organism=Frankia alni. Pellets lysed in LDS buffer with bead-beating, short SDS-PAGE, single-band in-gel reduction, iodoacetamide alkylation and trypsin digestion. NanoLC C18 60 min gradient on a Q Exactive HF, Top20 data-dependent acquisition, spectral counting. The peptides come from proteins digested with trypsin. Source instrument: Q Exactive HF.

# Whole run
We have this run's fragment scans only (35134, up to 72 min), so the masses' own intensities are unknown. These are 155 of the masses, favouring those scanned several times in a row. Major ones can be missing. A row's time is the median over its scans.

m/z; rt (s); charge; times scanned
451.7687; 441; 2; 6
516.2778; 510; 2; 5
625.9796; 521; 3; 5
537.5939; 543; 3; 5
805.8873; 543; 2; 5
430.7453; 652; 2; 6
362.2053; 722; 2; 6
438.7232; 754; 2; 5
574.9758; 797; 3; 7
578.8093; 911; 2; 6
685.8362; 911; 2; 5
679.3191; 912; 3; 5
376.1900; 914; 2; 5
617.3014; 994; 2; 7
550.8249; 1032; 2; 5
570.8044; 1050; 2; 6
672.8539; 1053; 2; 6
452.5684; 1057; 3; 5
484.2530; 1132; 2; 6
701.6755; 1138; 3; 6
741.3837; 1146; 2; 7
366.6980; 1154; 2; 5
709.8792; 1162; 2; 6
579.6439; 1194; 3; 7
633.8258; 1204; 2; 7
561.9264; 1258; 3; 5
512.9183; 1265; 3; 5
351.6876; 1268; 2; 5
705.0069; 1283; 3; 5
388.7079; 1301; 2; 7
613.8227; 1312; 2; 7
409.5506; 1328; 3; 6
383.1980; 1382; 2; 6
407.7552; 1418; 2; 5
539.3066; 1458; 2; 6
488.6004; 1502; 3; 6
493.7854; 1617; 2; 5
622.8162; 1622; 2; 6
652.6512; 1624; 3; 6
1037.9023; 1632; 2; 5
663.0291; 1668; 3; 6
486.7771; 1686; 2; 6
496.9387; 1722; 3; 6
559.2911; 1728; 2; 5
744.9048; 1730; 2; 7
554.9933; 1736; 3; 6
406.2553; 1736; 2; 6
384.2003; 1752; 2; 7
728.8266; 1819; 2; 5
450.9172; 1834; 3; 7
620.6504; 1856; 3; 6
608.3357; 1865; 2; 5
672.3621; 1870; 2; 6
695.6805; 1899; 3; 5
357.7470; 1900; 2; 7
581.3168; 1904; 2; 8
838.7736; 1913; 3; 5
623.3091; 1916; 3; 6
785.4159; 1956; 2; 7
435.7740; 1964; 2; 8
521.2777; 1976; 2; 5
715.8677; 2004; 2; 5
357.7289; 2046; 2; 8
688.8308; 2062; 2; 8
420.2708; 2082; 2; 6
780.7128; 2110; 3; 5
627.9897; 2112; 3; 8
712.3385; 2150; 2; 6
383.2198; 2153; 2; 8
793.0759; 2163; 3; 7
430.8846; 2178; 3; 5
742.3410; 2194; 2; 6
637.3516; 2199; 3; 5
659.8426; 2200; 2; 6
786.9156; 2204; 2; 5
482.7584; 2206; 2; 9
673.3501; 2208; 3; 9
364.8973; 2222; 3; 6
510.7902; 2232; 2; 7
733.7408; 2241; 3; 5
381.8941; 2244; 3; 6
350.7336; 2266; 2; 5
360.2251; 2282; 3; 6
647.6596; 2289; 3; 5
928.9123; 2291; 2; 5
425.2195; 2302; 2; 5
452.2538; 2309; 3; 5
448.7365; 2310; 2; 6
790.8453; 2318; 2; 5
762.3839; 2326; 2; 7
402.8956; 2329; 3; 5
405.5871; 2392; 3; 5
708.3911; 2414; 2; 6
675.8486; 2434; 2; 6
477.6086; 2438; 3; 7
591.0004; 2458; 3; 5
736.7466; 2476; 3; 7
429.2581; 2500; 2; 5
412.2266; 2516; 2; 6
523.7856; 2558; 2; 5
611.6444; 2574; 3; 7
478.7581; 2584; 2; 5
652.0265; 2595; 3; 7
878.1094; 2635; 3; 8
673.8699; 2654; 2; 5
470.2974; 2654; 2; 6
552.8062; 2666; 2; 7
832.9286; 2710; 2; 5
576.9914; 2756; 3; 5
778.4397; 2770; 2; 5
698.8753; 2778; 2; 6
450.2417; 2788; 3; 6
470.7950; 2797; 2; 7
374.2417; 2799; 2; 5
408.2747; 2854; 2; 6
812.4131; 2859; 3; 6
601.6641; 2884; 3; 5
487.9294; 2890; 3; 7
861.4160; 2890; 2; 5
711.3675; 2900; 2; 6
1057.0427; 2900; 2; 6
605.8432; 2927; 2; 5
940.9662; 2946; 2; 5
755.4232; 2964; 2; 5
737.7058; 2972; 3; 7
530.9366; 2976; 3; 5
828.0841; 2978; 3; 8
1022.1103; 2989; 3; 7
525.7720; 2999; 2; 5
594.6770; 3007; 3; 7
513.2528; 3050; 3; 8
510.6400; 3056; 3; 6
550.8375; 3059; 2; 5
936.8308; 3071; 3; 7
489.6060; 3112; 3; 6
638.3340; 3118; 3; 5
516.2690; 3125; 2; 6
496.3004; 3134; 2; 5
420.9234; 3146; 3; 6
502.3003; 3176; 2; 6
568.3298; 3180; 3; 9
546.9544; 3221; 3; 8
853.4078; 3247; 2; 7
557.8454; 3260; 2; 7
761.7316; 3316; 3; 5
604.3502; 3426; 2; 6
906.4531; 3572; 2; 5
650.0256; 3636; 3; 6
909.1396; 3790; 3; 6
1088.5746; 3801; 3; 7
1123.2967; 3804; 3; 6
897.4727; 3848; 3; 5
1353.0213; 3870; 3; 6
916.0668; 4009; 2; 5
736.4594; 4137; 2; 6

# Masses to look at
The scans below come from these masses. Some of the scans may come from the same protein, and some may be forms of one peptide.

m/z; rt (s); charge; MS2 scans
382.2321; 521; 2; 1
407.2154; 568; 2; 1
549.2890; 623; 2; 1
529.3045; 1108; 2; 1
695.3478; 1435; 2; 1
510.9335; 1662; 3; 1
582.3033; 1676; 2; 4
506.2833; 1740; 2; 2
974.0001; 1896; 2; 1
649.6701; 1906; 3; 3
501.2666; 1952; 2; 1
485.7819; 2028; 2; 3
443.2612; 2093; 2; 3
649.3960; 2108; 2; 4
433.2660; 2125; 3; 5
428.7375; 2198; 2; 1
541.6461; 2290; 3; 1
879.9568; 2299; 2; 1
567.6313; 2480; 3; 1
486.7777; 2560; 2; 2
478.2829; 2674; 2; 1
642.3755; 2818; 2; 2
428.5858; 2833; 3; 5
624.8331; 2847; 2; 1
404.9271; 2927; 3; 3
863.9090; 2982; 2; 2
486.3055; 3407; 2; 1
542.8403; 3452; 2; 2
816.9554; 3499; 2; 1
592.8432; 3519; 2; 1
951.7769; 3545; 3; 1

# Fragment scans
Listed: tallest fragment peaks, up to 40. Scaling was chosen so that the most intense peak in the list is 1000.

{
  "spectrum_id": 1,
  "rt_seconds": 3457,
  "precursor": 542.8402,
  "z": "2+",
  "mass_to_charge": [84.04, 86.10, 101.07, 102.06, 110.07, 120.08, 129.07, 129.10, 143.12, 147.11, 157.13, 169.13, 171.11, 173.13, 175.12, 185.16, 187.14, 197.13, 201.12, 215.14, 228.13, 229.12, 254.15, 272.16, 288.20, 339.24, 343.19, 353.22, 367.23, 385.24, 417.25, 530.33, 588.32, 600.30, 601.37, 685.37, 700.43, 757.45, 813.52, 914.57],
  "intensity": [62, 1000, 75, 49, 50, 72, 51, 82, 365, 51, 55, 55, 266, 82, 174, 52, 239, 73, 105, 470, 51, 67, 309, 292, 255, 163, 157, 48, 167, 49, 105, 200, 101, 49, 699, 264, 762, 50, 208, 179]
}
Sequence: GLTLVALELR
Estimated confidence: 0.99
Source protein: Nucleoside diphosphate kinase (ndk, Q0RPG8)
Fragment assignments: Imm-E-H2O at 84.04, Imm-L/I at 86.10, Imm-E at 102.06, a(2) at 143.12, b(2) at 171.11, y(1) at 175.12, internal-LT-CO at 187.14, internal-LT-H2O at 197.13, internal-LT at 215.14, b(3)-H2O at 254.15, b(3) at 272.16, y(2) at 288.20, b(4)-H2O at 367.23, b(4) at 385.24, y(3) at 417.25, y(4) at 530.33, y(5) at 601.37, y(6) at 700.43, y(7) at 813.52, y(8) at 914.57

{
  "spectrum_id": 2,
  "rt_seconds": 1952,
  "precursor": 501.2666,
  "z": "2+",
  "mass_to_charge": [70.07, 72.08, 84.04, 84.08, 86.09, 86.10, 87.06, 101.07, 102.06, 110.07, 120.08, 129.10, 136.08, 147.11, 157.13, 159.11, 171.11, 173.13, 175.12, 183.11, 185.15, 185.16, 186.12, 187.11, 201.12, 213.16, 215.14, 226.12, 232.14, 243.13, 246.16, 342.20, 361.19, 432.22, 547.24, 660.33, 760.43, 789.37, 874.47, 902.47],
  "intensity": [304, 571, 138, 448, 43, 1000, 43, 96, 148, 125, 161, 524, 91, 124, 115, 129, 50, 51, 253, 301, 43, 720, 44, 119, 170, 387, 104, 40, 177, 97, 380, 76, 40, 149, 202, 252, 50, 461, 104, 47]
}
Sequence: VLEIDADAR
Estimated confidence: 0.99
Source protein: FAD-binding PCMH-type domain-containing protein (FRAAL2801, Q0RM07)
Fragment assignments: Imm-V at 72.08, Imm-E-H2O at 84.04, Imm-L/I at 86.10, Imm-E at 102.06, y(1) at 175.12, a(2) at 185.16, b(2) at 213.16, internal-LE-CO at 215.14, internal-LE at 243.13, y(2) at 246.16, b(3) at 342.20, y(3) at 361.19, y(4) at 432.22, y(5) at 547.24, y(6) at 660.33, y(7) at 789.37, y(8) at 902.47

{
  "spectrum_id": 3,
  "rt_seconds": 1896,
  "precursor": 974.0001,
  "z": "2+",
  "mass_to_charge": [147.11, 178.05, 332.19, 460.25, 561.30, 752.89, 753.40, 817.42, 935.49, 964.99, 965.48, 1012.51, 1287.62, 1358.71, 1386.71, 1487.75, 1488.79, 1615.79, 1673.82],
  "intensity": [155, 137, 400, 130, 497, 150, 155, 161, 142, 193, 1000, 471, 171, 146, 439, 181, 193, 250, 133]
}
Sequence: ALEEGQRVEFQVTQGQK
Estimated confidence: 0.99
Source protein: Cold-shock protein nucleic acid-binding domain (cspD, Q0RT26)
Fragment assignments: y(1) at 147.11, y(3) at 332.19, y(4) at 460.25, y(5) at 561.30, y(13)²⁺ at 752.89, y(14)²⁺ at 817.42, y(8) at 935.49, p-H2O²⁺ at 964.99, p-NH3²⁺ at 965.48, b(9) at 1012.51, b(11) at 1287.62, a(12) at 1358.71, b(12) at 1386.71, b(13) at 1487.75, b(14) at 1615.79

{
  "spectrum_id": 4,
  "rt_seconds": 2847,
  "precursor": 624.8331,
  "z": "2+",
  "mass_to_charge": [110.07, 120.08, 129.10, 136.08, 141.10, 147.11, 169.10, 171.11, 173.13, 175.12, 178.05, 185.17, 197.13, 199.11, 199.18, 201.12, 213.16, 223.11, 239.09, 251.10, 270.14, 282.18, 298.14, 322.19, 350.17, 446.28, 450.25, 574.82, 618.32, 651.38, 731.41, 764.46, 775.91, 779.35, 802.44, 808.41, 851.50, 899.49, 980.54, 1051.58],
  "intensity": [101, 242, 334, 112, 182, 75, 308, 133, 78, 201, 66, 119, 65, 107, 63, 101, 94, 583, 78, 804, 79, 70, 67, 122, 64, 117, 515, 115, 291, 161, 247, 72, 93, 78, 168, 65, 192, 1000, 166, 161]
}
Sequence: SYVPALGDTLGR
Estimated confidence: 0.99
Source protein: Phosphoribosylformylglycinamidine cyclo-ligase (purM, Q0RUD2)
Fragment assignments: Imm-Y at 136.08, internal-PA-CO at 141.10, internal-PA at 169.10, internal-LG at 171.11, y(1) at 175.12, internal-VP at 197.13, a(2) at 223.11, b(2) at 251.10, internal-PAL at 282.18, b(3) at 350.17, y(4) at 446.28, y(9)²⁺ at 450.25, y(6) at 618.32, y(7) at 731.41, y(8) at 802.44, y(9) at 899.49

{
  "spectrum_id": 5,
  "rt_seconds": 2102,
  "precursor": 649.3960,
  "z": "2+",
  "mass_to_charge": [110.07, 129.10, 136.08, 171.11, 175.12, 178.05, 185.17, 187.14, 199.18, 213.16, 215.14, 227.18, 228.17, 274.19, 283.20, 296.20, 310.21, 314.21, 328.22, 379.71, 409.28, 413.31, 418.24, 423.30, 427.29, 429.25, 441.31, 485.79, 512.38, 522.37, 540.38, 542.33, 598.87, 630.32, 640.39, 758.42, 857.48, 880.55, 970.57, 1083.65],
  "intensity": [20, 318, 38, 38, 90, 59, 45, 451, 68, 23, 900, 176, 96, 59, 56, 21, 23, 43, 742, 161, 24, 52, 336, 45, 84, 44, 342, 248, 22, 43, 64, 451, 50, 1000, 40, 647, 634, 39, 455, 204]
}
Sequence: TLILVKPDGVSR
Estimated confidence: 0.99
Source protein: Nucleoside diphosphate kinase (ndk, Q0RPG8)
Fragment assignments: y(1) at 175.12, internal-LV-CO at 185.17, a(2) at 187.14, internal-LI-CO at 199.18, internal-LV at 213.16, b(2) at 215.14, internal-LI at 227.18, internal-VK at 228.17, b(3)-H2O at 310.21, b(3) at 328.22, y(7)²⁺ at 379.71, a(4) at 413.31, y(4) at 418.24, b(4)-H2O at 423.30, y(8)²⁺ at 429.25, b(4) at 441.31, y(9)²⁺ at 485.79, a(5) at 512.38, b(5)-H2O at 522.37, b(5) at 540.38, y(10)²⁺ at 542.33, y(11)²⁺ at 598.87, y(6) at 630.32, p-H2O²⁺ at 640.39, y(7) at 758.42, y(8) at 857.48, b(8) at 880.55, y(9) at 970.57, y(10) at 1083.65

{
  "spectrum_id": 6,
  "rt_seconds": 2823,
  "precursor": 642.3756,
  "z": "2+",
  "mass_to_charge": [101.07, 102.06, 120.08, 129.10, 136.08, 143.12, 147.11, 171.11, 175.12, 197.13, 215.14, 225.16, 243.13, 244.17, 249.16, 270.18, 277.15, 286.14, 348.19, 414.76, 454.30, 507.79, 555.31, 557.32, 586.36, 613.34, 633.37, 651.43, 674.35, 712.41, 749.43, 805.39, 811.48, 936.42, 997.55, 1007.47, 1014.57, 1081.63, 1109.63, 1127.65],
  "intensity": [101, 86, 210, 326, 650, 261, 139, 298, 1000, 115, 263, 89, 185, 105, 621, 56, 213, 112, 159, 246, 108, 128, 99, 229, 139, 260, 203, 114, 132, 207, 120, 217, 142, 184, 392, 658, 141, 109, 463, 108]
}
Sequence: GLVGEVVGRLER
Estimated confidence: 0.90
Source protein: Nucleoside diphosphate kinase (ndk, Q0RPG8)
Fragment assignments: Imm-E at 102.06, a(2) at 143.12, b(2) at 171.11, y(1) at 175.12, internal-LE-CO at 215.14, internal-LE at 243.13, b(3) at 270.18, internal-VGE at 286.14, y(7)²⁺ at 414.76, y(9)²⁺ at 507.79, b(6) at 555.31, y(10)²⁺ at 557.32, y(5)-NH3 at 613.34, p-H2O²⁺ at 633.37, y(6)-NH3 at 712.41, y(7)-NH3 at 811.48, y(9)-NH3 at 997.55, y(9) at 1014.57, a(11) at 1081.63, b(11) at 1109.63

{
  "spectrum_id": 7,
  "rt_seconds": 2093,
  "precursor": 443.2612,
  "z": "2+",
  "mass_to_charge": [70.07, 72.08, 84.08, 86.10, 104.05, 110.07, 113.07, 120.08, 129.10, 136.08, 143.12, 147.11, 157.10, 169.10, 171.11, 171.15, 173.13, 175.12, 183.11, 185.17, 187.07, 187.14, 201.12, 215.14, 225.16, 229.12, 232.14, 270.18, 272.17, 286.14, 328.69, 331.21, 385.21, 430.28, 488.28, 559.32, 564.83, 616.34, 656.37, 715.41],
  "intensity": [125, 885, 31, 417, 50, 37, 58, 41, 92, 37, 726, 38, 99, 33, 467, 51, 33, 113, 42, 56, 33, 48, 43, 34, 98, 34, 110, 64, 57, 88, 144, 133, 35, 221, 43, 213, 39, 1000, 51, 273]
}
Against scan 6, the neutral mass is about 398.23 Da lighter. Recurring here: that scan's b(2), b(3) and y(1). Moved by the same mass: that scan's y(9) to 616.34 (y(6) here).
Sequence: GLVGEVVGR
Estimated confidence: 0.99
Source protein: Nucleoside diphosphate kinase (ndk, Q0RPG8)
Fragment assignments: Imm-V at 72.08, Imm-L/I at 86.10, internal-VG-CO at 129.10, a(2) at 143.12, internal-VG at 157.10, b(2) at 171.11, y(1) at 175.12, internal-GE at 187.07, internal-EV-CO at 201.12, internal-EV at 229.12, y(2) at 232.14, b(3) at 270.18, internal-VGE at 286.14, y(3) at 331.21, internal-VGEV at 385.21, y(4) at 430.28, y(5) at 559.32, y(6) at 616.34, y(7) at 715.41

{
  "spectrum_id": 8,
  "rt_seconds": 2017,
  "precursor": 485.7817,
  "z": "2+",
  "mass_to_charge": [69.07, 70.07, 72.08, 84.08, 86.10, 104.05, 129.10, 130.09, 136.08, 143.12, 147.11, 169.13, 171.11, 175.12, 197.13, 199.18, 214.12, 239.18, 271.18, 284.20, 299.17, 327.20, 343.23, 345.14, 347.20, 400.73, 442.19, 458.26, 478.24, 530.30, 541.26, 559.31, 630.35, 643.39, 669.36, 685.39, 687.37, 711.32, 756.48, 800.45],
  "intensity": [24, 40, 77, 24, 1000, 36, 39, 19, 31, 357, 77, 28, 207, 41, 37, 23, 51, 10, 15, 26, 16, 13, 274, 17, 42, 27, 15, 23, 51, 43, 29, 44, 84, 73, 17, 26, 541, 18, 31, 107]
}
Sequence: GLIGATDPVK
Estimated confidence: 0.99
Source protein: Nucleoside diphosphate kinase (ndk, Q0RPG8)
Fragment assignments: Imm-P at 70.07, Imm-V at 72.08, Imm-K-NH3 at 84.08, Imm-L/I at 86.10, y(1)-H2O at 129.10, y(1)-NH3 at 130.09, a(2) at 143.12, y(1) at 147.11, internal-PV-CO at 169.13, b(2) at 171.11, internal-PV at 197.13, b(3) at 284.20, y(3) at 343.23, internal-GATD at 345.14, y(8)²⁺ at 400.73, y(4) at 458.26, y(5) at 559.31, y(6) at 630.35, y(7) at 687.37, y(8) at 800.45

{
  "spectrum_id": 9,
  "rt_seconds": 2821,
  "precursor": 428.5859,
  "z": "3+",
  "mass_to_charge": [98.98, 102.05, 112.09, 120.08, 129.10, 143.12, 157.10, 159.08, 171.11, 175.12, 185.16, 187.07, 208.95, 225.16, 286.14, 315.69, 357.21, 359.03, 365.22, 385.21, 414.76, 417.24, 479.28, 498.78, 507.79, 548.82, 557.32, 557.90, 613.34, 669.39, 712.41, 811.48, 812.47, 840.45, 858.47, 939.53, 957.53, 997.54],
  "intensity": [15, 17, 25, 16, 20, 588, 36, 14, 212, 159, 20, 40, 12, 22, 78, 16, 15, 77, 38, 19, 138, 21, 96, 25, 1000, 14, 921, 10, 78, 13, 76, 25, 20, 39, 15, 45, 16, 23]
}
Same neutral mass as scan 6, in a different charge state and at about the same time. Recurring here: that scan's b(2), y(1), y(7)²⁺, y(9)²⁺ and y(10)²⁺.
Sequence: GLVGEVVGRLER
Estimated confidence: 0.99
Source protein: Nucleoside diphosphate kinase (ndk, Q0RPG8)
Fragment assignments: Imm-E at 102.05, Imm-R-NH3 at 112.09, internal-VG-CO at 129.10, a(2) at 143.12, internal-VG at 157.10, internal-GE-CO at 159.08, b(2) at 171.11, y(1) at 175.12, internal-GE at 187.07, internal-VGE at 286.14, y(5)²⁺ at 315.69, y(6)²⁺ at 365.22, internal-VGEV at 385.21, y(7)²⁺ at 414.76, y(3) at 417.24, y(8)²⁺ at 479.28, y(9)-H2O²⁺ at 498.78, y(9)²⁺ at 507.79, y(10)²⁺ at 557.32, y(5)-NH3 at 613.34, y(6)-NH3 at 712.41, y(7)-NH3 at 811.48, y(9)-NH3 at 997.54

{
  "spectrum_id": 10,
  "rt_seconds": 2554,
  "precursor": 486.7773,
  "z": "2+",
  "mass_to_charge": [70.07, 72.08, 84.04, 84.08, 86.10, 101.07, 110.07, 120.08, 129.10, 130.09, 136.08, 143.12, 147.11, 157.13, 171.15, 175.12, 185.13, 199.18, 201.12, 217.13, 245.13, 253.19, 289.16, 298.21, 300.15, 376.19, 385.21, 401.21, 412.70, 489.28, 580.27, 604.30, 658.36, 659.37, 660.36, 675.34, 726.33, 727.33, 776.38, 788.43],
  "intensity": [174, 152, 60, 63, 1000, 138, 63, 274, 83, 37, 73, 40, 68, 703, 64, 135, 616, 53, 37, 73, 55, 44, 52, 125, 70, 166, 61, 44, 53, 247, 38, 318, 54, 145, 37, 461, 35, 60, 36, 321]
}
Sequence: ALLADLSGGR
Estimated confidence: 0.99
Source protein: Positive regulator of sigma-B (FRAAL1275, Q0RR85)
Fragment assignments: Imm-L/I at 86.10, a(2) at 157.13, y(1) at 175.12, b(2) at 185.13, internal-LS at 201.12, y(3) at 289.16, b(3) at 298.21, internal-LAD at 300.15, y(4) at 376.19, y(5) at 489.28, y(6) at 604.30, y(7) at 675.34, y(8) at 788.43

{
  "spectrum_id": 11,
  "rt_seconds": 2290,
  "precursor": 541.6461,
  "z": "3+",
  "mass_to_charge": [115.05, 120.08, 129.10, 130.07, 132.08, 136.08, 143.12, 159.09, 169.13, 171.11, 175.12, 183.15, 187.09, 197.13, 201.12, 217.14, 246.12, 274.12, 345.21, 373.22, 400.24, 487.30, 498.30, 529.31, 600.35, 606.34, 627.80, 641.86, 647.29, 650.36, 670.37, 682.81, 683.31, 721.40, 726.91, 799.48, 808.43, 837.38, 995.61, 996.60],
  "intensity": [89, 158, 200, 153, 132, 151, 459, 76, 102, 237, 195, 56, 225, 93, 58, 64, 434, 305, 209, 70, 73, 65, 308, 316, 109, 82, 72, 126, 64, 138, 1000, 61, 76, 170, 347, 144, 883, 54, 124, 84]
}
Against scan 8, this peptide measures about 652.37 Da heavier. Shared peaks include that scan's b(2). Moved by the same mass, divided by the ion's charge: scan 8's y(1) to 799.48 (y(8) here), y(8)²⁺ to 726.91 (y(15)²⁺ here).
Sequence: GLIGATDPVKAAPGSLR
Estimated confidence: 0.99
Source protein: Nucleoside diphosphate kinase (ndk, Q0RPG8)
Fragment assignments: a(2) at 143.12, internal-PV-CO at 169.13, b(2) at 171.11, y(1) at 175.12, internal-PV at 197.13, internal-SL at 201.12, y(8)²⁺ at 400.24, y(10)²⁺ at 498.30, y(5) at 529.31, y(6) at 600.35, y(12)²⁺ at 606.34, y(13)²⁺ at 641.86, y(14)²⁺ at 670.37, y(15)²⁺ at 726.91, y(8) at 799.48

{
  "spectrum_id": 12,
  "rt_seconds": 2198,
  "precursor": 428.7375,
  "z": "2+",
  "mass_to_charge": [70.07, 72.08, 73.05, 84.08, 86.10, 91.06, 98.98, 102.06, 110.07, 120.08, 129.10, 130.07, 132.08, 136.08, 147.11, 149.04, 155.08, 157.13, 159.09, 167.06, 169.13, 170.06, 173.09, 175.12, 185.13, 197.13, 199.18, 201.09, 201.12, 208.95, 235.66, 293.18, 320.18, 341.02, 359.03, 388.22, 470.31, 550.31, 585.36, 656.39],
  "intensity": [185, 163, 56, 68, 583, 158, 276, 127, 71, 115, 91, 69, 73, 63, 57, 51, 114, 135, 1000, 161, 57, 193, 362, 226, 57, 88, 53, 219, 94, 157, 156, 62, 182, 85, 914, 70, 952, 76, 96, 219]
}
Sequence: AEWPVVR
Estimated confidence: 0.65
Runners-up: none of these - 0.35
Source protein: Acetyltransferase (FRAAL4370, Q0RHL4), if the peptide is right
Fragment assignments: Imm-P at 70.07, Imm-V at 72.08, Imm-E at 102.06, Imm-W at 159.09, internal-PV-CO at 169.13, a(2) at 173.09, y(1) at 175.12, internal-PV at 197.13, b(2) at 201.09, y(4)²⁺ at 235.66, y(5)-NH3²⁺ at 320.18, y(4) at 470.31, y(5) at 656.39

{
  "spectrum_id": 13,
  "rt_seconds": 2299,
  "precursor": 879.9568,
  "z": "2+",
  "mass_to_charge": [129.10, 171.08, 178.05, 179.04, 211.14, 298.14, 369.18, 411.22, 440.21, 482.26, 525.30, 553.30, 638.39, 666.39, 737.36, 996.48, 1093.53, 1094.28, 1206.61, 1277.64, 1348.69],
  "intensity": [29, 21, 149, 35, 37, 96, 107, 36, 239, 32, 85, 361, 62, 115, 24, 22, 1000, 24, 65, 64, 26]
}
Sequence: IPAEAAIPASTPSGASYR
Estimated confidence: 0.90
Source protein: Phosphoribosylformylglycinamidine cyclo-ligase (purM, Q0RUD2)
Fragment assignments: b(2) at 211.14, internal-PAE at 298.14, b(4) at 411.22, internal-PAEAA at 440.21, b(5) at 482.26, a(6) at 525.30, b(6) at 553.30, a(7) at 638.39, b(7) at 666.39, y(7) at 737.36, y(10) at 996.48, y(11) at 1093.53, y(12) at 1206.61, y(13) at 1277.64, y(14) at 1348.69

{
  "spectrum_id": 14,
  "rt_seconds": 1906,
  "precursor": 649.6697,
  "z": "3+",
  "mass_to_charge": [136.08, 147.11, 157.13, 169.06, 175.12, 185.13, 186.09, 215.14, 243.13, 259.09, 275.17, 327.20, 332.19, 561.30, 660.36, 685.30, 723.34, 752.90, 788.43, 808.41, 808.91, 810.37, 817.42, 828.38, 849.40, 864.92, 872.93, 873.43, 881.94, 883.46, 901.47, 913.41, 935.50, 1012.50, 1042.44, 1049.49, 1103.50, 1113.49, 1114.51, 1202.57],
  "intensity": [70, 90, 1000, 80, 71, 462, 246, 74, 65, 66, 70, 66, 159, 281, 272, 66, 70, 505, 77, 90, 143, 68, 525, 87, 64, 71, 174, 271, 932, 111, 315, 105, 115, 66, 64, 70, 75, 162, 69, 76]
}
The same neutral mass as scan 3, at another charge and at about the same time. The peaks in common include scan 3's b(9), y(1), y(3), y(5), y(13)²⁺ and y(14)²⁺.
Sequence: ALEEGQRVEFQVTQGQK
Estimated confidence: 0.99
Source protein: Cold-shock protein nucleic acid-binding domain (cspD, Q0RT26)
Fragment assignments: y(1) at 147.11, a(2) at 157.13, b(2) at 185.13, internal-GQ at 186.09, internal-LE-CO at 215.14, internal-LE at 243.13, internal-EE at 259.09, y(2) at 275.17, y(3) at 332.19, y(5) at 561.30, y(6) at 660.36, y(13)²⁺ at 752.90, y(7) at 788.43, b(14)²⁺ at 808.41, y(14)-NH3²⁺ at 808.91, y(14)²⁺ at 817.42, y(15)-H2O²⁺ at 872.93, y(15)-NH3²⁺ at 873.43, y(15)²⁺ at 881.94, b(8) at 883.46, b(9) at 1012.50

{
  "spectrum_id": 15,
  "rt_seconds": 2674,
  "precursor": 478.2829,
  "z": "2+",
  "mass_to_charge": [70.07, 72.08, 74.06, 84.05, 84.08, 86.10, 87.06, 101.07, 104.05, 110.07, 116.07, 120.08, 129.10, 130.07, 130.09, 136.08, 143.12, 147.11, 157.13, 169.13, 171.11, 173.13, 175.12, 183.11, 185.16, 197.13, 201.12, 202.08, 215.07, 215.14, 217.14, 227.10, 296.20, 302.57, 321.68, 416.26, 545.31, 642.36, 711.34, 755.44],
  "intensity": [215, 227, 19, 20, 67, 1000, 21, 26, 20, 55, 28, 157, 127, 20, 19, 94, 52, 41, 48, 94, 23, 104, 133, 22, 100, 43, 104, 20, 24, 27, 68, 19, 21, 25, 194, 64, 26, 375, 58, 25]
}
Sequence: LSLPELQR
Estimated confidence: 0.98
Source protein: Positive regulator of sigma-B (FRAAL1275, Q0RR85)
Fragment assignments: Imm-P at 70.07, Imm-E-H2O at 84.05, Imm-L/I at 86.10, Imm-Q at 101.07, a(2) at 173.13, y(1) at 175.12, b(2)-H2O at 183.11, b(2) at 201.12, internal-PE at 227.10, b(3)-H2O at 296.20, y(5)²⁺ at 321.68, y(3) at 416.26, y(4) at 545.31, y(5) at 642.36, y(6) at 755.44

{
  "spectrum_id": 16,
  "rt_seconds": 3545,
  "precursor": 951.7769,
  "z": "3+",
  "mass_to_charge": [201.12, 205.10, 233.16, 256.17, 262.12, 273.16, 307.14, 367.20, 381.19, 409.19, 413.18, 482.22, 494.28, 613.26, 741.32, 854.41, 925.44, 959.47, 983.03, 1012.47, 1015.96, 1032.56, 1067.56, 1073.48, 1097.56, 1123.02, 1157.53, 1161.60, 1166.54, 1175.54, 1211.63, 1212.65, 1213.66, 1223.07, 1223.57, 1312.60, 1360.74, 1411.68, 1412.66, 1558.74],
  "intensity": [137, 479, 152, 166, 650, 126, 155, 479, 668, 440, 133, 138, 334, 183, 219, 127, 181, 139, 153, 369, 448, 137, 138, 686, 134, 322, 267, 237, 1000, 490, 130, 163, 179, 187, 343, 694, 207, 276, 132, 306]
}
Sequence: GFGFISVDGGGSDVFVHYSAIQMDGYK
Estimated confidence: 0.99
Source protein: Cold-shock protein nucleic acid-binding domain (cspD, Q0RT26)
Fragment assignments: internal-IS at 201.12, b(2) at 205.10, b(3) at 262.12, y(3) at 367.20, a(4) at 381.19, b(4) at 409.19, y(4) at 482.22, y(5) at 613.26, y(6) at 741.32, y(7) at 854.41, y(8) at 925.44, y(9) at 1012.47, y(19)²⁺ at 1015.96, y(20)²⁺ at 1073.48, y(21)²⁺ at 1123.02, y(10)-H2O at 1157.53, y(22)²⁺ at 1166.54, y(10) at 1175.54, y(23)²⁺ at 1223.07, y(23)²⁺ 13C at 1223.57, y(11) at 1312.60, y(12) at 1411.68, y(13) at 1558.74

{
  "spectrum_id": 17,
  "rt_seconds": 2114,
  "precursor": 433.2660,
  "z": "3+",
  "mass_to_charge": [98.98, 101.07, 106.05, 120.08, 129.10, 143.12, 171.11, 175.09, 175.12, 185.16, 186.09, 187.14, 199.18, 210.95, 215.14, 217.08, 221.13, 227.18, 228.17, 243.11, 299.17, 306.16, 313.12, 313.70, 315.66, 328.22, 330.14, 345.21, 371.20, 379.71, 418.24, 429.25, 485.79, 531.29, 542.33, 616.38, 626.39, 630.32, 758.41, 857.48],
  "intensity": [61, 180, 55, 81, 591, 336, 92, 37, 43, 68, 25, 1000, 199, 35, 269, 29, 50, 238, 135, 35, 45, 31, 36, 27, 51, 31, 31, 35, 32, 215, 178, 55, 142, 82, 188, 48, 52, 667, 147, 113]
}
Same neutral mass as scan 5, in a different charge state and at about the same time. Recurring here: that scan's y(4), y(6), y(7), y(7)²⁺, y(8), y(8)²⁺, y(9)²⁺ and y(10)²⁺.
Sequence: TLILVKPDGVSR
Estimated confidence: 0.99
Source protein: Nucleoside diphosphate kinase (ndk, Q0RPG8)
Fragment assignments: y(1) at 175.12, a(2) at 187.14, internal-LI-CO at 199.18, b(2) at 215.14, internal-LI at 227.18, internal-VK at 228.17, y(6)²⁺ at 315.66, b(3) at 328.22, y(7)-NH3²⁺ at 371.20, y(7)²⁺ at 379.71, y(4) at 418.24, y(8)²⁺ at 429.25, y(9)²⁺ at 485.79, y(10)²⁺ at 542.33, y(6) at 630.32, y(7) at 758.41, y(8) at 857.48

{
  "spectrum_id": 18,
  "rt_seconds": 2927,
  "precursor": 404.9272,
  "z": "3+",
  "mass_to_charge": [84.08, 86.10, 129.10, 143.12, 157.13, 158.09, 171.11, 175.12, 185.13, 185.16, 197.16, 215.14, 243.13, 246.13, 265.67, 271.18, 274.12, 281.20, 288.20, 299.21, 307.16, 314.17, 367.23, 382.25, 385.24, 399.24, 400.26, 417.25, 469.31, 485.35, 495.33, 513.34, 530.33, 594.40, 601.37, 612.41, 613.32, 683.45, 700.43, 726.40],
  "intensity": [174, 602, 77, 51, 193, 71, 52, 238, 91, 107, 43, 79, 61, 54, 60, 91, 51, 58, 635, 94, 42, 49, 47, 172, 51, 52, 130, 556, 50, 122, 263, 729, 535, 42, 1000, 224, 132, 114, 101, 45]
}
Relative to scan 1, the neutral mass is about 128.09 Da heavier. The peaks in common include scan 1's y(1), y(2), y(3), y(4), y(5) and y(6). Shifted by that mass: scan 1's b(2) to 299.21 (b(3) here), b(3) to 400.26 (b(4) here), b(4) to 513.34 (b(5) here).
Sequence: KGLTLVALELR
Estimated confidence: 0.99
Source protein: Nucleoside diphosphate kinase (ndk, Q0RPG8)
Fragment assignments: Imm-K-NH3 at 84.08, Imm-L/I at 86.10, internal-GL-CO at 143.12, internal-AL-CO at 157.13, y(1)-NH3 at 158.09, internal-GL at 171.11, y(1) at 175.12, internal-AL at 185.13, internal-LT at 215.14, internal-LE at 243.13, y(4)²⁺ at 265.67, y(2)-NH3 at 271.18, b(3)-H2O at 281.20, y(2) at 288.20, b(3) at 299.21, internal-ALE at 314.17, b(4)-H2O at 382.25, internal-GLTL at 385.24, y(3)-H2O at 399.24, b(4) at 400.26, y(3) at 417.25, a(5) at 485.35, b(5)-H2O at 495.33, b(5) at 513.34, y(4) at 530.33, b(6)-H2O at 594.40, y(5) at 601.37, b(6) at 612.41, b(7) at 683.45, y(6) at 700.43

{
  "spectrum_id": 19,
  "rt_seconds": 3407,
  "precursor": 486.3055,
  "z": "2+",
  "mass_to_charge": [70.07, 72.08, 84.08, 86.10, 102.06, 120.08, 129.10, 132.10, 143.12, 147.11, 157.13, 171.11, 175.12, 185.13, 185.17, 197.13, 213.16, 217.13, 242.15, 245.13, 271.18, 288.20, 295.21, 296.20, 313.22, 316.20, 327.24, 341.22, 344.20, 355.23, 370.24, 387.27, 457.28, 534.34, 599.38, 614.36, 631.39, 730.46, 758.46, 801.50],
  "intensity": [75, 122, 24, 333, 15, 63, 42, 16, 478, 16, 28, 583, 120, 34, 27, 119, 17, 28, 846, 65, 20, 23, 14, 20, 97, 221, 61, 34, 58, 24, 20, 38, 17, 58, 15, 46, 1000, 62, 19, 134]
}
Sequence: GLAVPFVLR
Estimated confidence: 0.99
Source protein: Acetyltransferase (FRAAL4370, Q0RHL4)
Fragment assignments: Imm-P at 70.07, Imm-V at 72.08, Imm-L/I at 86.10, Imm-F at 120.08, a(2) at 143.12, internal-LA-CO at 157.13, b(2) at 171.11, y(1) at 175.12, internal-LA at 185.13, internal-VL-CO at 185.17, internal-VP at 197.13, internal-VL at 213.16, internal-PF-CO at 217.13, b(3) at 242.15, internal-PF at 245.13, y(2)-NH3 at 271.18, y(2) at 288.20, a(4) at 313.22, y(5)²⁺ at 316.20, b(4) at 341.22, internal-VPF at 344.20, y(3)-NH3 at 370.24, y(3) at 387.27, internal-PFVL at 457.28, y(4) at 534.34, y(5)-NH3 at 614.36, y(5) at 631.39, y(6) at 730.46, y(7) at 801.50

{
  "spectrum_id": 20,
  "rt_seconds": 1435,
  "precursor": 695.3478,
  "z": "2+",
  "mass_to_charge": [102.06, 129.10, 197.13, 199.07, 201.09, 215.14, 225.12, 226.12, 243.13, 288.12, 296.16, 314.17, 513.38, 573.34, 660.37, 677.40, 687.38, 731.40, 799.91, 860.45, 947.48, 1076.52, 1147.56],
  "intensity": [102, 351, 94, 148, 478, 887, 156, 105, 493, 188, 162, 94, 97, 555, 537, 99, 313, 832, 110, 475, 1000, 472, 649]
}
Sequence: EIAESEASPTVTR
Estimated confidence: 0.99
Source protein: FAD-binding PCMH-type domain-containing protein (FRAAL2801, Q0RM07)
Fragment assignments: a(1) at 102.06, internal-AE at 201.09, a(2) at 215.14, b(2)-H2O at 225.12, b(2) at 243.13, internal-AES at 288.12, b(3)-H2O at 296.16, b(3) at 314.17, y(5) at 573.34, y(6) at 660.37, y(7) at 731.40, y(8) at 860.45, y(9) at 947.48, y(10) at 1076.52, y(11) at 1147.56

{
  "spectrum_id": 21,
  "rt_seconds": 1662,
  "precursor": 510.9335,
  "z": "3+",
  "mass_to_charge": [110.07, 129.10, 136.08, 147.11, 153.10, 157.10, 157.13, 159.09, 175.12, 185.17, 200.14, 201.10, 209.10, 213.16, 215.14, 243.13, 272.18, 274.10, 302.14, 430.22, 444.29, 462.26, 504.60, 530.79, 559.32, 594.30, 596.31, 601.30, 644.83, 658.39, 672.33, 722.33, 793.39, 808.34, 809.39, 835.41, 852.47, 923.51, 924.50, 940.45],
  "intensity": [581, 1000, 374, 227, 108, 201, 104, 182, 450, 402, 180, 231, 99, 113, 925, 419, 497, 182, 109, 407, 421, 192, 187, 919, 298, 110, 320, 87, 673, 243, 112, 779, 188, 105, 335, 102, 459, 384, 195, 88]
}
Sequence: LEPMHAGHVDGLVR
Estimated confidence: 0.99
Source protein: Acetyltransferase (FRAAL4370, Q0RHL4)
Fragment assignments: Imm-H at 110.07, y(1) at 175.12, internal-LV-CO at 185.17, internal-HA at 209.10, internal-LV at 213.16, a(2) at 215.14, b(2) at 243.13, y(12)³⁺ at 430.22, y(4) at 444.29, y(9)²⁺ at 462.26, y(10)²⁺ at 530.79, y(5) at 559.32, y(11)²⁺ at 596.31, y(12)²⁺ at 644.83, y(6) at 658.39, y(8) at 852.47, y(9) at 923.51

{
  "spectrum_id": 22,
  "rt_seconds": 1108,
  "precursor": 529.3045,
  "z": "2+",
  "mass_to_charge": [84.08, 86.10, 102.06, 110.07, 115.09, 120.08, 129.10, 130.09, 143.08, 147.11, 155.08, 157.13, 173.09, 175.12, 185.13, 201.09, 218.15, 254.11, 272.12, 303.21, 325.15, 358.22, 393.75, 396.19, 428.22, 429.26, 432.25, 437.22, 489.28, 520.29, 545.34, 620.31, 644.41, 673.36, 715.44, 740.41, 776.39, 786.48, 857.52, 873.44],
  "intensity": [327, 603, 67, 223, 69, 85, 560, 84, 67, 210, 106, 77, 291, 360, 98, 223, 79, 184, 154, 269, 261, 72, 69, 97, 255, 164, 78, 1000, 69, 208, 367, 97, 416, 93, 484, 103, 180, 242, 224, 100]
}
Sequence: EAAAAVLEKR
Estimated confidence: 0.99
Source protein: Positive regulator of sigma-B (FRAAL1275, Q0RR85)
Fragment assignments: Imm-K-NH3 at 84.08, Imm-L/I at 86.10, a(1) at 102.06, internal-AA-CO at 115.09, internal-AA at 143.08, a(2) at 173.09, y(1) at 175.12, b(2) at 201.09, b(3)-H2O at 254.11, b(3) at 272.12, y(2) at 303.21, b(4)-H2O at 325.15, y(6)²⁺ at 358.22, y(7)²⁺ at 393.75, b(5)-H2O at 396.19, y(8)²⁺ at 429.26, y(3) at 432.25, p-H2O²⁺ at 520.29, y(4) at 545.34, y(5) at 644.41, y(6) at 715.44, y(7) at 786.48, y(8) at 857.52

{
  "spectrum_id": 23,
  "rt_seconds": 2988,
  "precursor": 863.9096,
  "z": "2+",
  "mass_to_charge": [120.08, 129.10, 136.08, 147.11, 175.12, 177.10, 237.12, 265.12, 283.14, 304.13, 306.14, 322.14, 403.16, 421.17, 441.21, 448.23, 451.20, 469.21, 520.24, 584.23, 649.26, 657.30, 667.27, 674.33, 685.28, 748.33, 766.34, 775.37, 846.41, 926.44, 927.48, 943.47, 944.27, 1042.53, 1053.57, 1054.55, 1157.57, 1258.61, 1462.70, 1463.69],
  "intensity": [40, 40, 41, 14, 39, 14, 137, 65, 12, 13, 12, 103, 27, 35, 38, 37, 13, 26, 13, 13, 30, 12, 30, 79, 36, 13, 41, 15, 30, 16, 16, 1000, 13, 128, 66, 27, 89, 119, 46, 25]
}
Sequence: TYGFTDVPATPEAMAR
Estimated confidence: 0.99
Source protein: Acetyltransferase (FRAAL4370, Q0RHL4)
Fragment assignments: Imm-F at 120.08, Imm-Y at 136.08, y(1) at 175.12, a(2) at 237.12, b(2) at 265.12, b(3)-H2O at 304.13, internal-GFT at 306.14, b(3) at 322.14, internal-GFTD at 421.17, a(4) at 441.21, y(4) at 448.23, b(4)-H2O at 451.20, b(4) at 469.21, y(6)-NH3 at 657.30, b(6)-H2O at 667.27, y(6) at 674.33, b(6) at 685.28, b(7)-H2O at 766.34, y(8) at 846.41, y(9)-NH3 at 926.44, y(9) at 943.47, y(10) at 1042.53, y(11) at 1157.57, y(12) at 1258.61, y(14) at 1462.70

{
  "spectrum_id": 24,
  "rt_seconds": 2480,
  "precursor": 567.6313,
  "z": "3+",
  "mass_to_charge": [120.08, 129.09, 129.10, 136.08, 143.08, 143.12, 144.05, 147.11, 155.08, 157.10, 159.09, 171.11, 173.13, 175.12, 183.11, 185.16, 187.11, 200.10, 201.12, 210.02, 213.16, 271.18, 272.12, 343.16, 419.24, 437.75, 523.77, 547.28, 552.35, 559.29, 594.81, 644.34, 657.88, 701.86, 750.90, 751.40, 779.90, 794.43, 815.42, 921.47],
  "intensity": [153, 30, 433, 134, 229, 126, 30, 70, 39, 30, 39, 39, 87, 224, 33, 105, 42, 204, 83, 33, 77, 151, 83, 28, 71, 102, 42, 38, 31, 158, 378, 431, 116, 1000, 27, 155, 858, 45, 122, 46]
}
Sequence: AAGVDVAAGDRAVELMR
Estimated confidence: 0.99
Source protein: Phosphoribosylformylglycinamidine cyclo-ligase (purM, Q0RUD2)
Fragment assignments: internal-GV-CO at 129.10, b(2) at 143.08, internal-VA-CO at 143.12, internal-GV at 157.10, internal-VA at 171.11, y(1) at 175.12, b(3) at 200.10, internal-GVD at 272.12, y(3) at 419.24, y(7)²⁺ at 437.75, y(9)²⁺ at 523.77, y(10)²⁺ at 559.29, y(11)²⁺ at 594.81, y(12)²⁺ at 644.34, y(13)²⁺ at 701.86, y(14)²⁺ at 751.40, y(15)²⁺ at 779.90, y(16)²⁺ at 815.42

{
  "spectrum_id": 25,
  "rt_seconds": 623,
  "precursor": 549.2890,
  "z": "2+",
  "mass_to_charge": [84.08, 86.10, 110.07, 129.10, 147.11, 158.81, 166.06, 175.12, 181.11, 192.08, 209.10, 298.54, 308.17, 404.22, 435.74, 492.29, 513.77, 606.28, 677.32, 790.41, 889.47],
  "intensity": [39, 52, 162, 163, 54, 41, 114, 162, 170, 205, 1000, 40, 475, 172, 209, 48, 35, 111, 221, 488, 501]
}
Sequence: AHVLASDGTAR
Estimated confidence: 0.99
Source protein: Acetyltransferase (FRAAL4370, Q0RHL4)
Fragment assignments: Imm-L/I at 86.10, Imm-H at 110.07, y(1) at 175.12, a(2) at 181.11, b(2) at 209.10, b(3) at 308.17, y(4) at 404.22, b(5) at 492.29, y(10)²⁺ at 513.77, y(6) at 606.28, y(7) at 677.32, y(8) at 790.41, y(9) at 889.47

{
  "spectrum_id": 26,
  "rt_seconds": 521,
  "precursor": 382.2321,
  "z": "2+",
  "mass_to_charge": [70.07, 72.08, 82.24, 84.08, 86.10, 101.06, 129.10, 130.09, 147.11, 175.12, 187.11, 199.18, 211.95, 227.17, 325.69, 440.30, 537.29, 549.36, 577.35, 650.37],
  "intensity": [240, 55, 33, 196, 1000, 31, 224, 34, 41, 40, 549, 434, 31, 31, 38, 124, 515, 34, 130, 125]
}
Sequence: LIGRHPA
Estimated confidence: 0.95
Source protein: Phosphoribosylformylglycinamidine cyclo-ligase (purM, Q0RUD2)
Fragment assignments: Imm-P at 70.07, Imm-L/I at 86.10, y(2) at 187.11, a(2) at 199.18, b(2) at 227.17, y(6)²⁺ at 325.69, b(4) at 440.30, y(5) at 537.29, a(5) at 549.36, b(5) at 577.35, y(6) at 650.37

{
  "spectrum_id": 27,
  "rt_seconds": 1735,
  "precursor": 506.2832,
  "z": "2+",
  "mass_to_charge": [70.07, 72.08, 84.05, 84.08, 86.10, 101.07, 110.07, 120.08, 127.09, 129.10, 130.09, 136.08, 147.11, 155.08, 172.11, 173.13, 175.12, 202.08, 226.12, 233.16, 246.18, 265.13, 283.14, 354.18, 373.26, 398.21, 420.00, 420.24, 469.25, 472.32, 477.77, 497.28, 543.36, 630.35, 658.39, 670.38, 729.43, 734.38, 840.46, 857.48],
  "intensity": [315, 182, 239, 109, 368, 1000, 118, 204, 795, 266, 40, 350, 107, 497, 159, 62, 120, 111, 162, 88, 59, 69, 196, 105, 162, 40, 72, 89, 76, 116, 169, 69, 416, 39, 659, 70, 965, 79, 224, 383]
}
Sequence: GPQADAVRVV
Estimated confidence: 0.99
Source protein: Cold-shock protein nucleic acid-binding domain (cspD, Q0RT26)
Fragment assignments: Imm-P at 70.07, Imm-V at 72.08, Imm-Q-NH3 at 84.05, Imm-Q at 101.07, a(2) at 127.09, b(2) at 155.08, internal-PQ at 226.12, b(3)-H2O at 265.13, b(3) at 283.14, b(4) at 354.18, y(3) at 373.26, b(8)²⁺ at 398.21, y(8)-H2O²⁺ at 420.24, y(4) at 472.32, y(9)²⁺ at 477.77, p-H2O²⁺ at 497.28, y(5) at 543.36, y(6) at 658.39, y(7) at 729.43, y(8)-NH3 at 840.46, y(8) at 857.48

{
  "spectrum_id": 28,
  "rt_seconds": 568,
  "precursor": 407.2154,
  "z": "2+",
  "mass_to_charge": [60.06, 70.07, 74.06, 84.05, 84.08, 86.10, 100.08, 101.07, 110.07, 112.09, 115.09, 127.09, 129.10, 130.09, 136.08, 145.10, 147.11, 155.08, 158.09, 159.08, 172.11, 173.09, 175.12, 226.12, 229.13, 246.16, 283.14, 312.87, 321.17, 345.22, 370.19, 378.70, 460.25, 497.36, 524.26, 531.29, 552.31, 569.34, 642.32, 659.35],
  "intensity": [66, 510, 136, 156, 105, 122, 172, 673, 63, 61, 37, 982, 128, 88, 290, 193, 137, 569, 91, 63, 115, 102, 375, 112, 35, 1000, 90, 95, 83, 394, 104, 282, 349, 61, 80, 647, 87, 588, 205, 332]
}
Relative to scan 27, this peptide measures about 198.14 Da lighter. Recurring here: that scan's b(2) and b(3). Moved by the same mass: that scan's y(3) to 175.12 (y(1) here), y(5) to 345.22 (y(3) here), y(6) to 460.25 (y(4) here), y(7) to 531.29 (y(5) here), y(8) to 659.35 (y(6) here).
Sequence: GPQADAVR
Estimated confidence: 0.99
Source protein: Cold-shock protein nucleic acid-binding domain (cspD, Q0RT26)
Fragment assignments: Imm-P at 70.07, Imm-Q-NH3 at 84.05, Imm-Q at 101.07, Imm-R-NH3 at 112.09, a(2) at 127.09, b(2) at 155.08, y(1)-NH3 at 158.09, y(1) at 175.12, internal-PQ at 226.12, b(3) at 283.14, y(6)-H2O²⁺ at 321.17, y(3) at 345.22, y(7)-NH3²⁺ at 370.19, y(7)²⁺ at 378.70, y(4) at 460.25, y(5) at 531.29, y(6)-NH3 at 642.32, y(6) at 659.35

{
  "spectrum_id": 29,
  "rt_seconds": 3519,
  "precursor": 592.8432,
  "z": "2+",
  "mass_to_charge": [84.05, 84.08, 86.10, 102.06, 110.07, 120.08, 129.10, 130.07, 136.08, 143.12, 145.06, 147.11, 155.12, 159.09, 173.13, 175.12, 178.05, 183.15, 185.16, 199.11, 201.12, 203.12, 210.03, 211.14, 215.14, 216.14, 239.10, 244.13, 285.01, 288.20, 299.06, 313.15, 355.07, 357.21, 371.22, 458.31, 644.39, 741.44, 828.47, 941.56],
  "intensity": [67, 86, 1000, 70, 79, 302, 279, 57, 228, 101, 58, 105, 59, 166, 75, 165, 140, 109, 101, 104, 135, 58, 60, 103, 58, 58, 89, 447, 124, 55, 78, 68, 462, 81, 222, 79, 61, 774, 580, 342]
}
Sequence: SGVLSPWGLLR
Estimated confidence: 0.99
Source protein: Coproporphyrinogen III oxidase (hemG, Q0RNY4)
Fragment assignments: Imm-L/I at 86.10, b(2) at 145.06, Imm-W at 159.09, internal-LS-CO at 173.13, y(1) at 175.12, internal-LS at 201.12, a(3) at 216.14, b(3) at 244.13, y(2) at 288.20, b(4) at 357.21, y(6)²⁺ at 371.22, y(4) at 458.31, y(5) at 644.39, y(6) at 741.44, y(7) at 828.47, y(8) at 941.56

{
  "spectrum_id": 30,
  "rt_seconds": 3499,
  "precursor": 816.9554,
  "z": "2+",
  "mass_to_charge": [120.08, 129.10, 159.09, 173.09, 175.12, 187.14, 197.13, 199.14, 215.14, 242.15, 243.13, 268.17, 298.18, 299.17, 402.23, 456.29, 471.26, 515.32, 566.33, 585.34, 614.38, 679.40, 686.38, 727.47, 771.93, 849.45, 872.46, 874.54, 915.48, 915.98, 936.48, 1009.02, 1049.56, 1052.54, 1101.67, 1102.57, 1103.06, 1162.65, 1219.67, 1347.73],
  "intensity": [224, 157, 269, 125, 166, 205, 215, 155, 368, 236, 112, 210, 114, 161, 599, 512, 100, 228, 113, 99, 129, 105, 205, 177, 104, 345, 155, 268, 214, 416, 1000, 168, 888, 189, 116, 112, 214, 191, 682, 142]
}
Sequence: not identified

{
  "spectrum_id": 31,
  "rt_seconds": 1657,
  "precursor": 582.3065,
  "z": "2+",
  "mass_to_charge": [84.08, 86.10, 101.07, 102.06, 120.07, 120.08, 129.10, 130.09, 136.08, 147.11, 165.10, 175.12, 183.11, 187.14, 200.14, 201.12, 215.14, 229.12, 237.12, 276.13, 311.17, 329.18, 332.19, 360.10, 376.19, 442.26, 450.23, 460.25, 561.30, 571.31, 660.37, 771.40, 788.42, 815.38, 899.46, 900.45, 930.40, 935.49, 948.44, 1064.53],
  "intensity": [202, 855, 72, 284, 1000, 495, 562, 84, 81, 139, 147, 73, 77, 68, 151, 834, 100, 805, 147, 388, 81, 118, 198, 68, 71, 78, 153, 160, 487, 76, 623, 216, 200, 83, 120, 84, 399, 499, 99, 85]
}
Compared with scan 3, the neutral mass is about 783.39 Da lighter. Recurring here: that scan's y(1), y(3), y(4), y(5) and y(8).
Sequence: VEFQVTQGQK
Estimated confidence: 0.99
Source protein: Cold-shock protein nucleic acid-binding domain (cspD, Q0RT26)
Fragment assignments: Imm-K-NH3 at 84.08, Imm-Q at 101.07, Imm-E at 102.06, Imm-F at 120.08, y(1)-H2O at 129.10, y(1)-NH3 at 130.09, y(1) at 147.11, a(2) at 201.12, b(2) at 229.12, internal-FQ at 276.13, y(3) at 332.19, b(3) at 376.19, y(4) at 460.25, y(5) at 561.30, y(6) at 660.37, y(7)-NH3 at 771.40, y(7) at 788.42, y(8) at 935.49, y(9) at 1064.53
Likely also present: AKELEEDDLT, 2+, precursor 581.78. Ions: y(1) at 120.07, b(2) at 200.14, b(3) at 329.18, b(5) at 571.31, b(7) at 815.38, b(8) at 930.40

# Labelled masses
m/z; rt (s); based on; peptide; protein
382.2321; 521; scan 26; LIGRHPA; purM
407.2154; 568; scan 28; GPQADAVR; cspD
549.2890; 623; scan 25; AHVLASDGTAR; Acetyltransferase (Q0RHL4)
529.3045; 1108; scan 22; EAAAAVLEKR; Positive regulator of sigma-B (Q0RR85)
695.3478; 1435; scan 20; EIAESEASPTVTR; FAD-binding PCMH-type domain-containing protein (Q0RM07)
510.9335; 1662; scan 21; LEPMHAGHVDGLVR; Acetyltransferase (Q0RHL4)
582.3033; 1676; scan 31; VEFQVTQGQK; cspD
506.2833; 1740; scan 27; GPQADAVRVV; cspD
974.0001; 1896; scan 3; ALEEGQRVEFQVTQGQK; cspD
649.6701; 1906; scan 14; ALEEGQRVEFQVTQGQK; cspD
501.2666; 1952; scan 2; VLEIDADAR; FAD-binding PCMH-type domain-containing protein (Q0RM07)
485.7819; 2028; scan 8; GLIGATDPVK; ndk
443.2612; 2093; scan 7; GLVGEVVGR; ndk
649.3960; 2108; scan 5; TLILVKPDGVSR; ndk
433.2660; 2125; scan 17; TLILVKPDGVSR; ndk
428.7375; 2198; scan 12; AEWPVVR (uncertain); Acetyltransferase (Q0RHL4), if the peptide is right
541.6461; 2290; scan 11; GLIGATDPVKAAPGSLR; ndk
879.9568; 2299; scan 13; IPAEAAIPASTPSGASYR; purM
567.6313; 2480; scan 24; AAGVDVAAGDRAVELMR; purM
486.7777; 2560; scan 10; ALLADLSGGR; Positive regulator of sigma-B (Q0RR85)
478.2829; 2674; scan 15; LSLPELQR; Positive regulator of sigma-B (Q0RR85)
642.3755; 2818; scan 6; GLVGEVVGRLER; ndk
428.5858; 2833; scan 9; GLVGEVVGRLER; ndk
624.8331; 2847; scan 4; SYVPALGDTLGR; purM
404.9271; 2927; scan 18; KGLTLVALELR; ndk
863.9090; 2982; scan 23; TYGFTDVPATPEAMAR; Acetyltransferase (Q0RHL4)
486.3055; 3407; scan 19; GLAVPFVLR; Acetyltransferase (Q0RHL4)
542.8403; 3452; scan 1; GLTLVALELR; ndk
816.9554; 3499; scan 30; no label; -
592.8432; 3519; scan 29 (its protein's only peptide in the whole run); SGVLSPWGLLR; hemG (rests on one peptide)
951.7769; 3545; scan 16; GFGFISVDGGGSDVFVHYSAIQMDGYK; cspD

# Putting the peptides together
- Scans 1, 5, 6, 7, 8, 9, 11, 17 and 18: 7 peptides of Nucleoside diphosphate kinase (ndk, Q0RPG8). These scans cover residues 6-40 and 88-104 of its 137 residues.
- Scans 2 and 20: 2 peptides of FAD-binding PCMH-type domain-containing protein (FRAAL2801, Q0RM07). These scans cover residues 181-189 and 321-333 of its 595 residues.
- Scans 3, 14, 16, 27, 28 and 31: 5 peptides of Cold-shock protein nucleic acid-binding domain (cspD, Q0RT26). These scans cover residues 14-67 of its 67 residues.
- Scans 4, 13, 24 and 26: 4 peptides of Phosphoribosylformylglycinamidine cyclo-ligase (purM, Q0RUD2). These scans cover residues 7-41, 238-249 and 402-408 of its 408 residues.
- Scans 10, 15 and 22: 3 peptides of Positive regulator of sigma-B (FRAAL1275, Q0RR85). These scans cover residues 38-45, 75-84 and 103-112 of its 285 residues.
- Scans 19, 21, 23 and 25: 4 peptides of Acetyltransferase (FRAAL4370, Q0RHL4). These scans cover residues 20-33, 41-56, 68-76 and 278-288 of its 314 residues. Scan 12 may belong here too.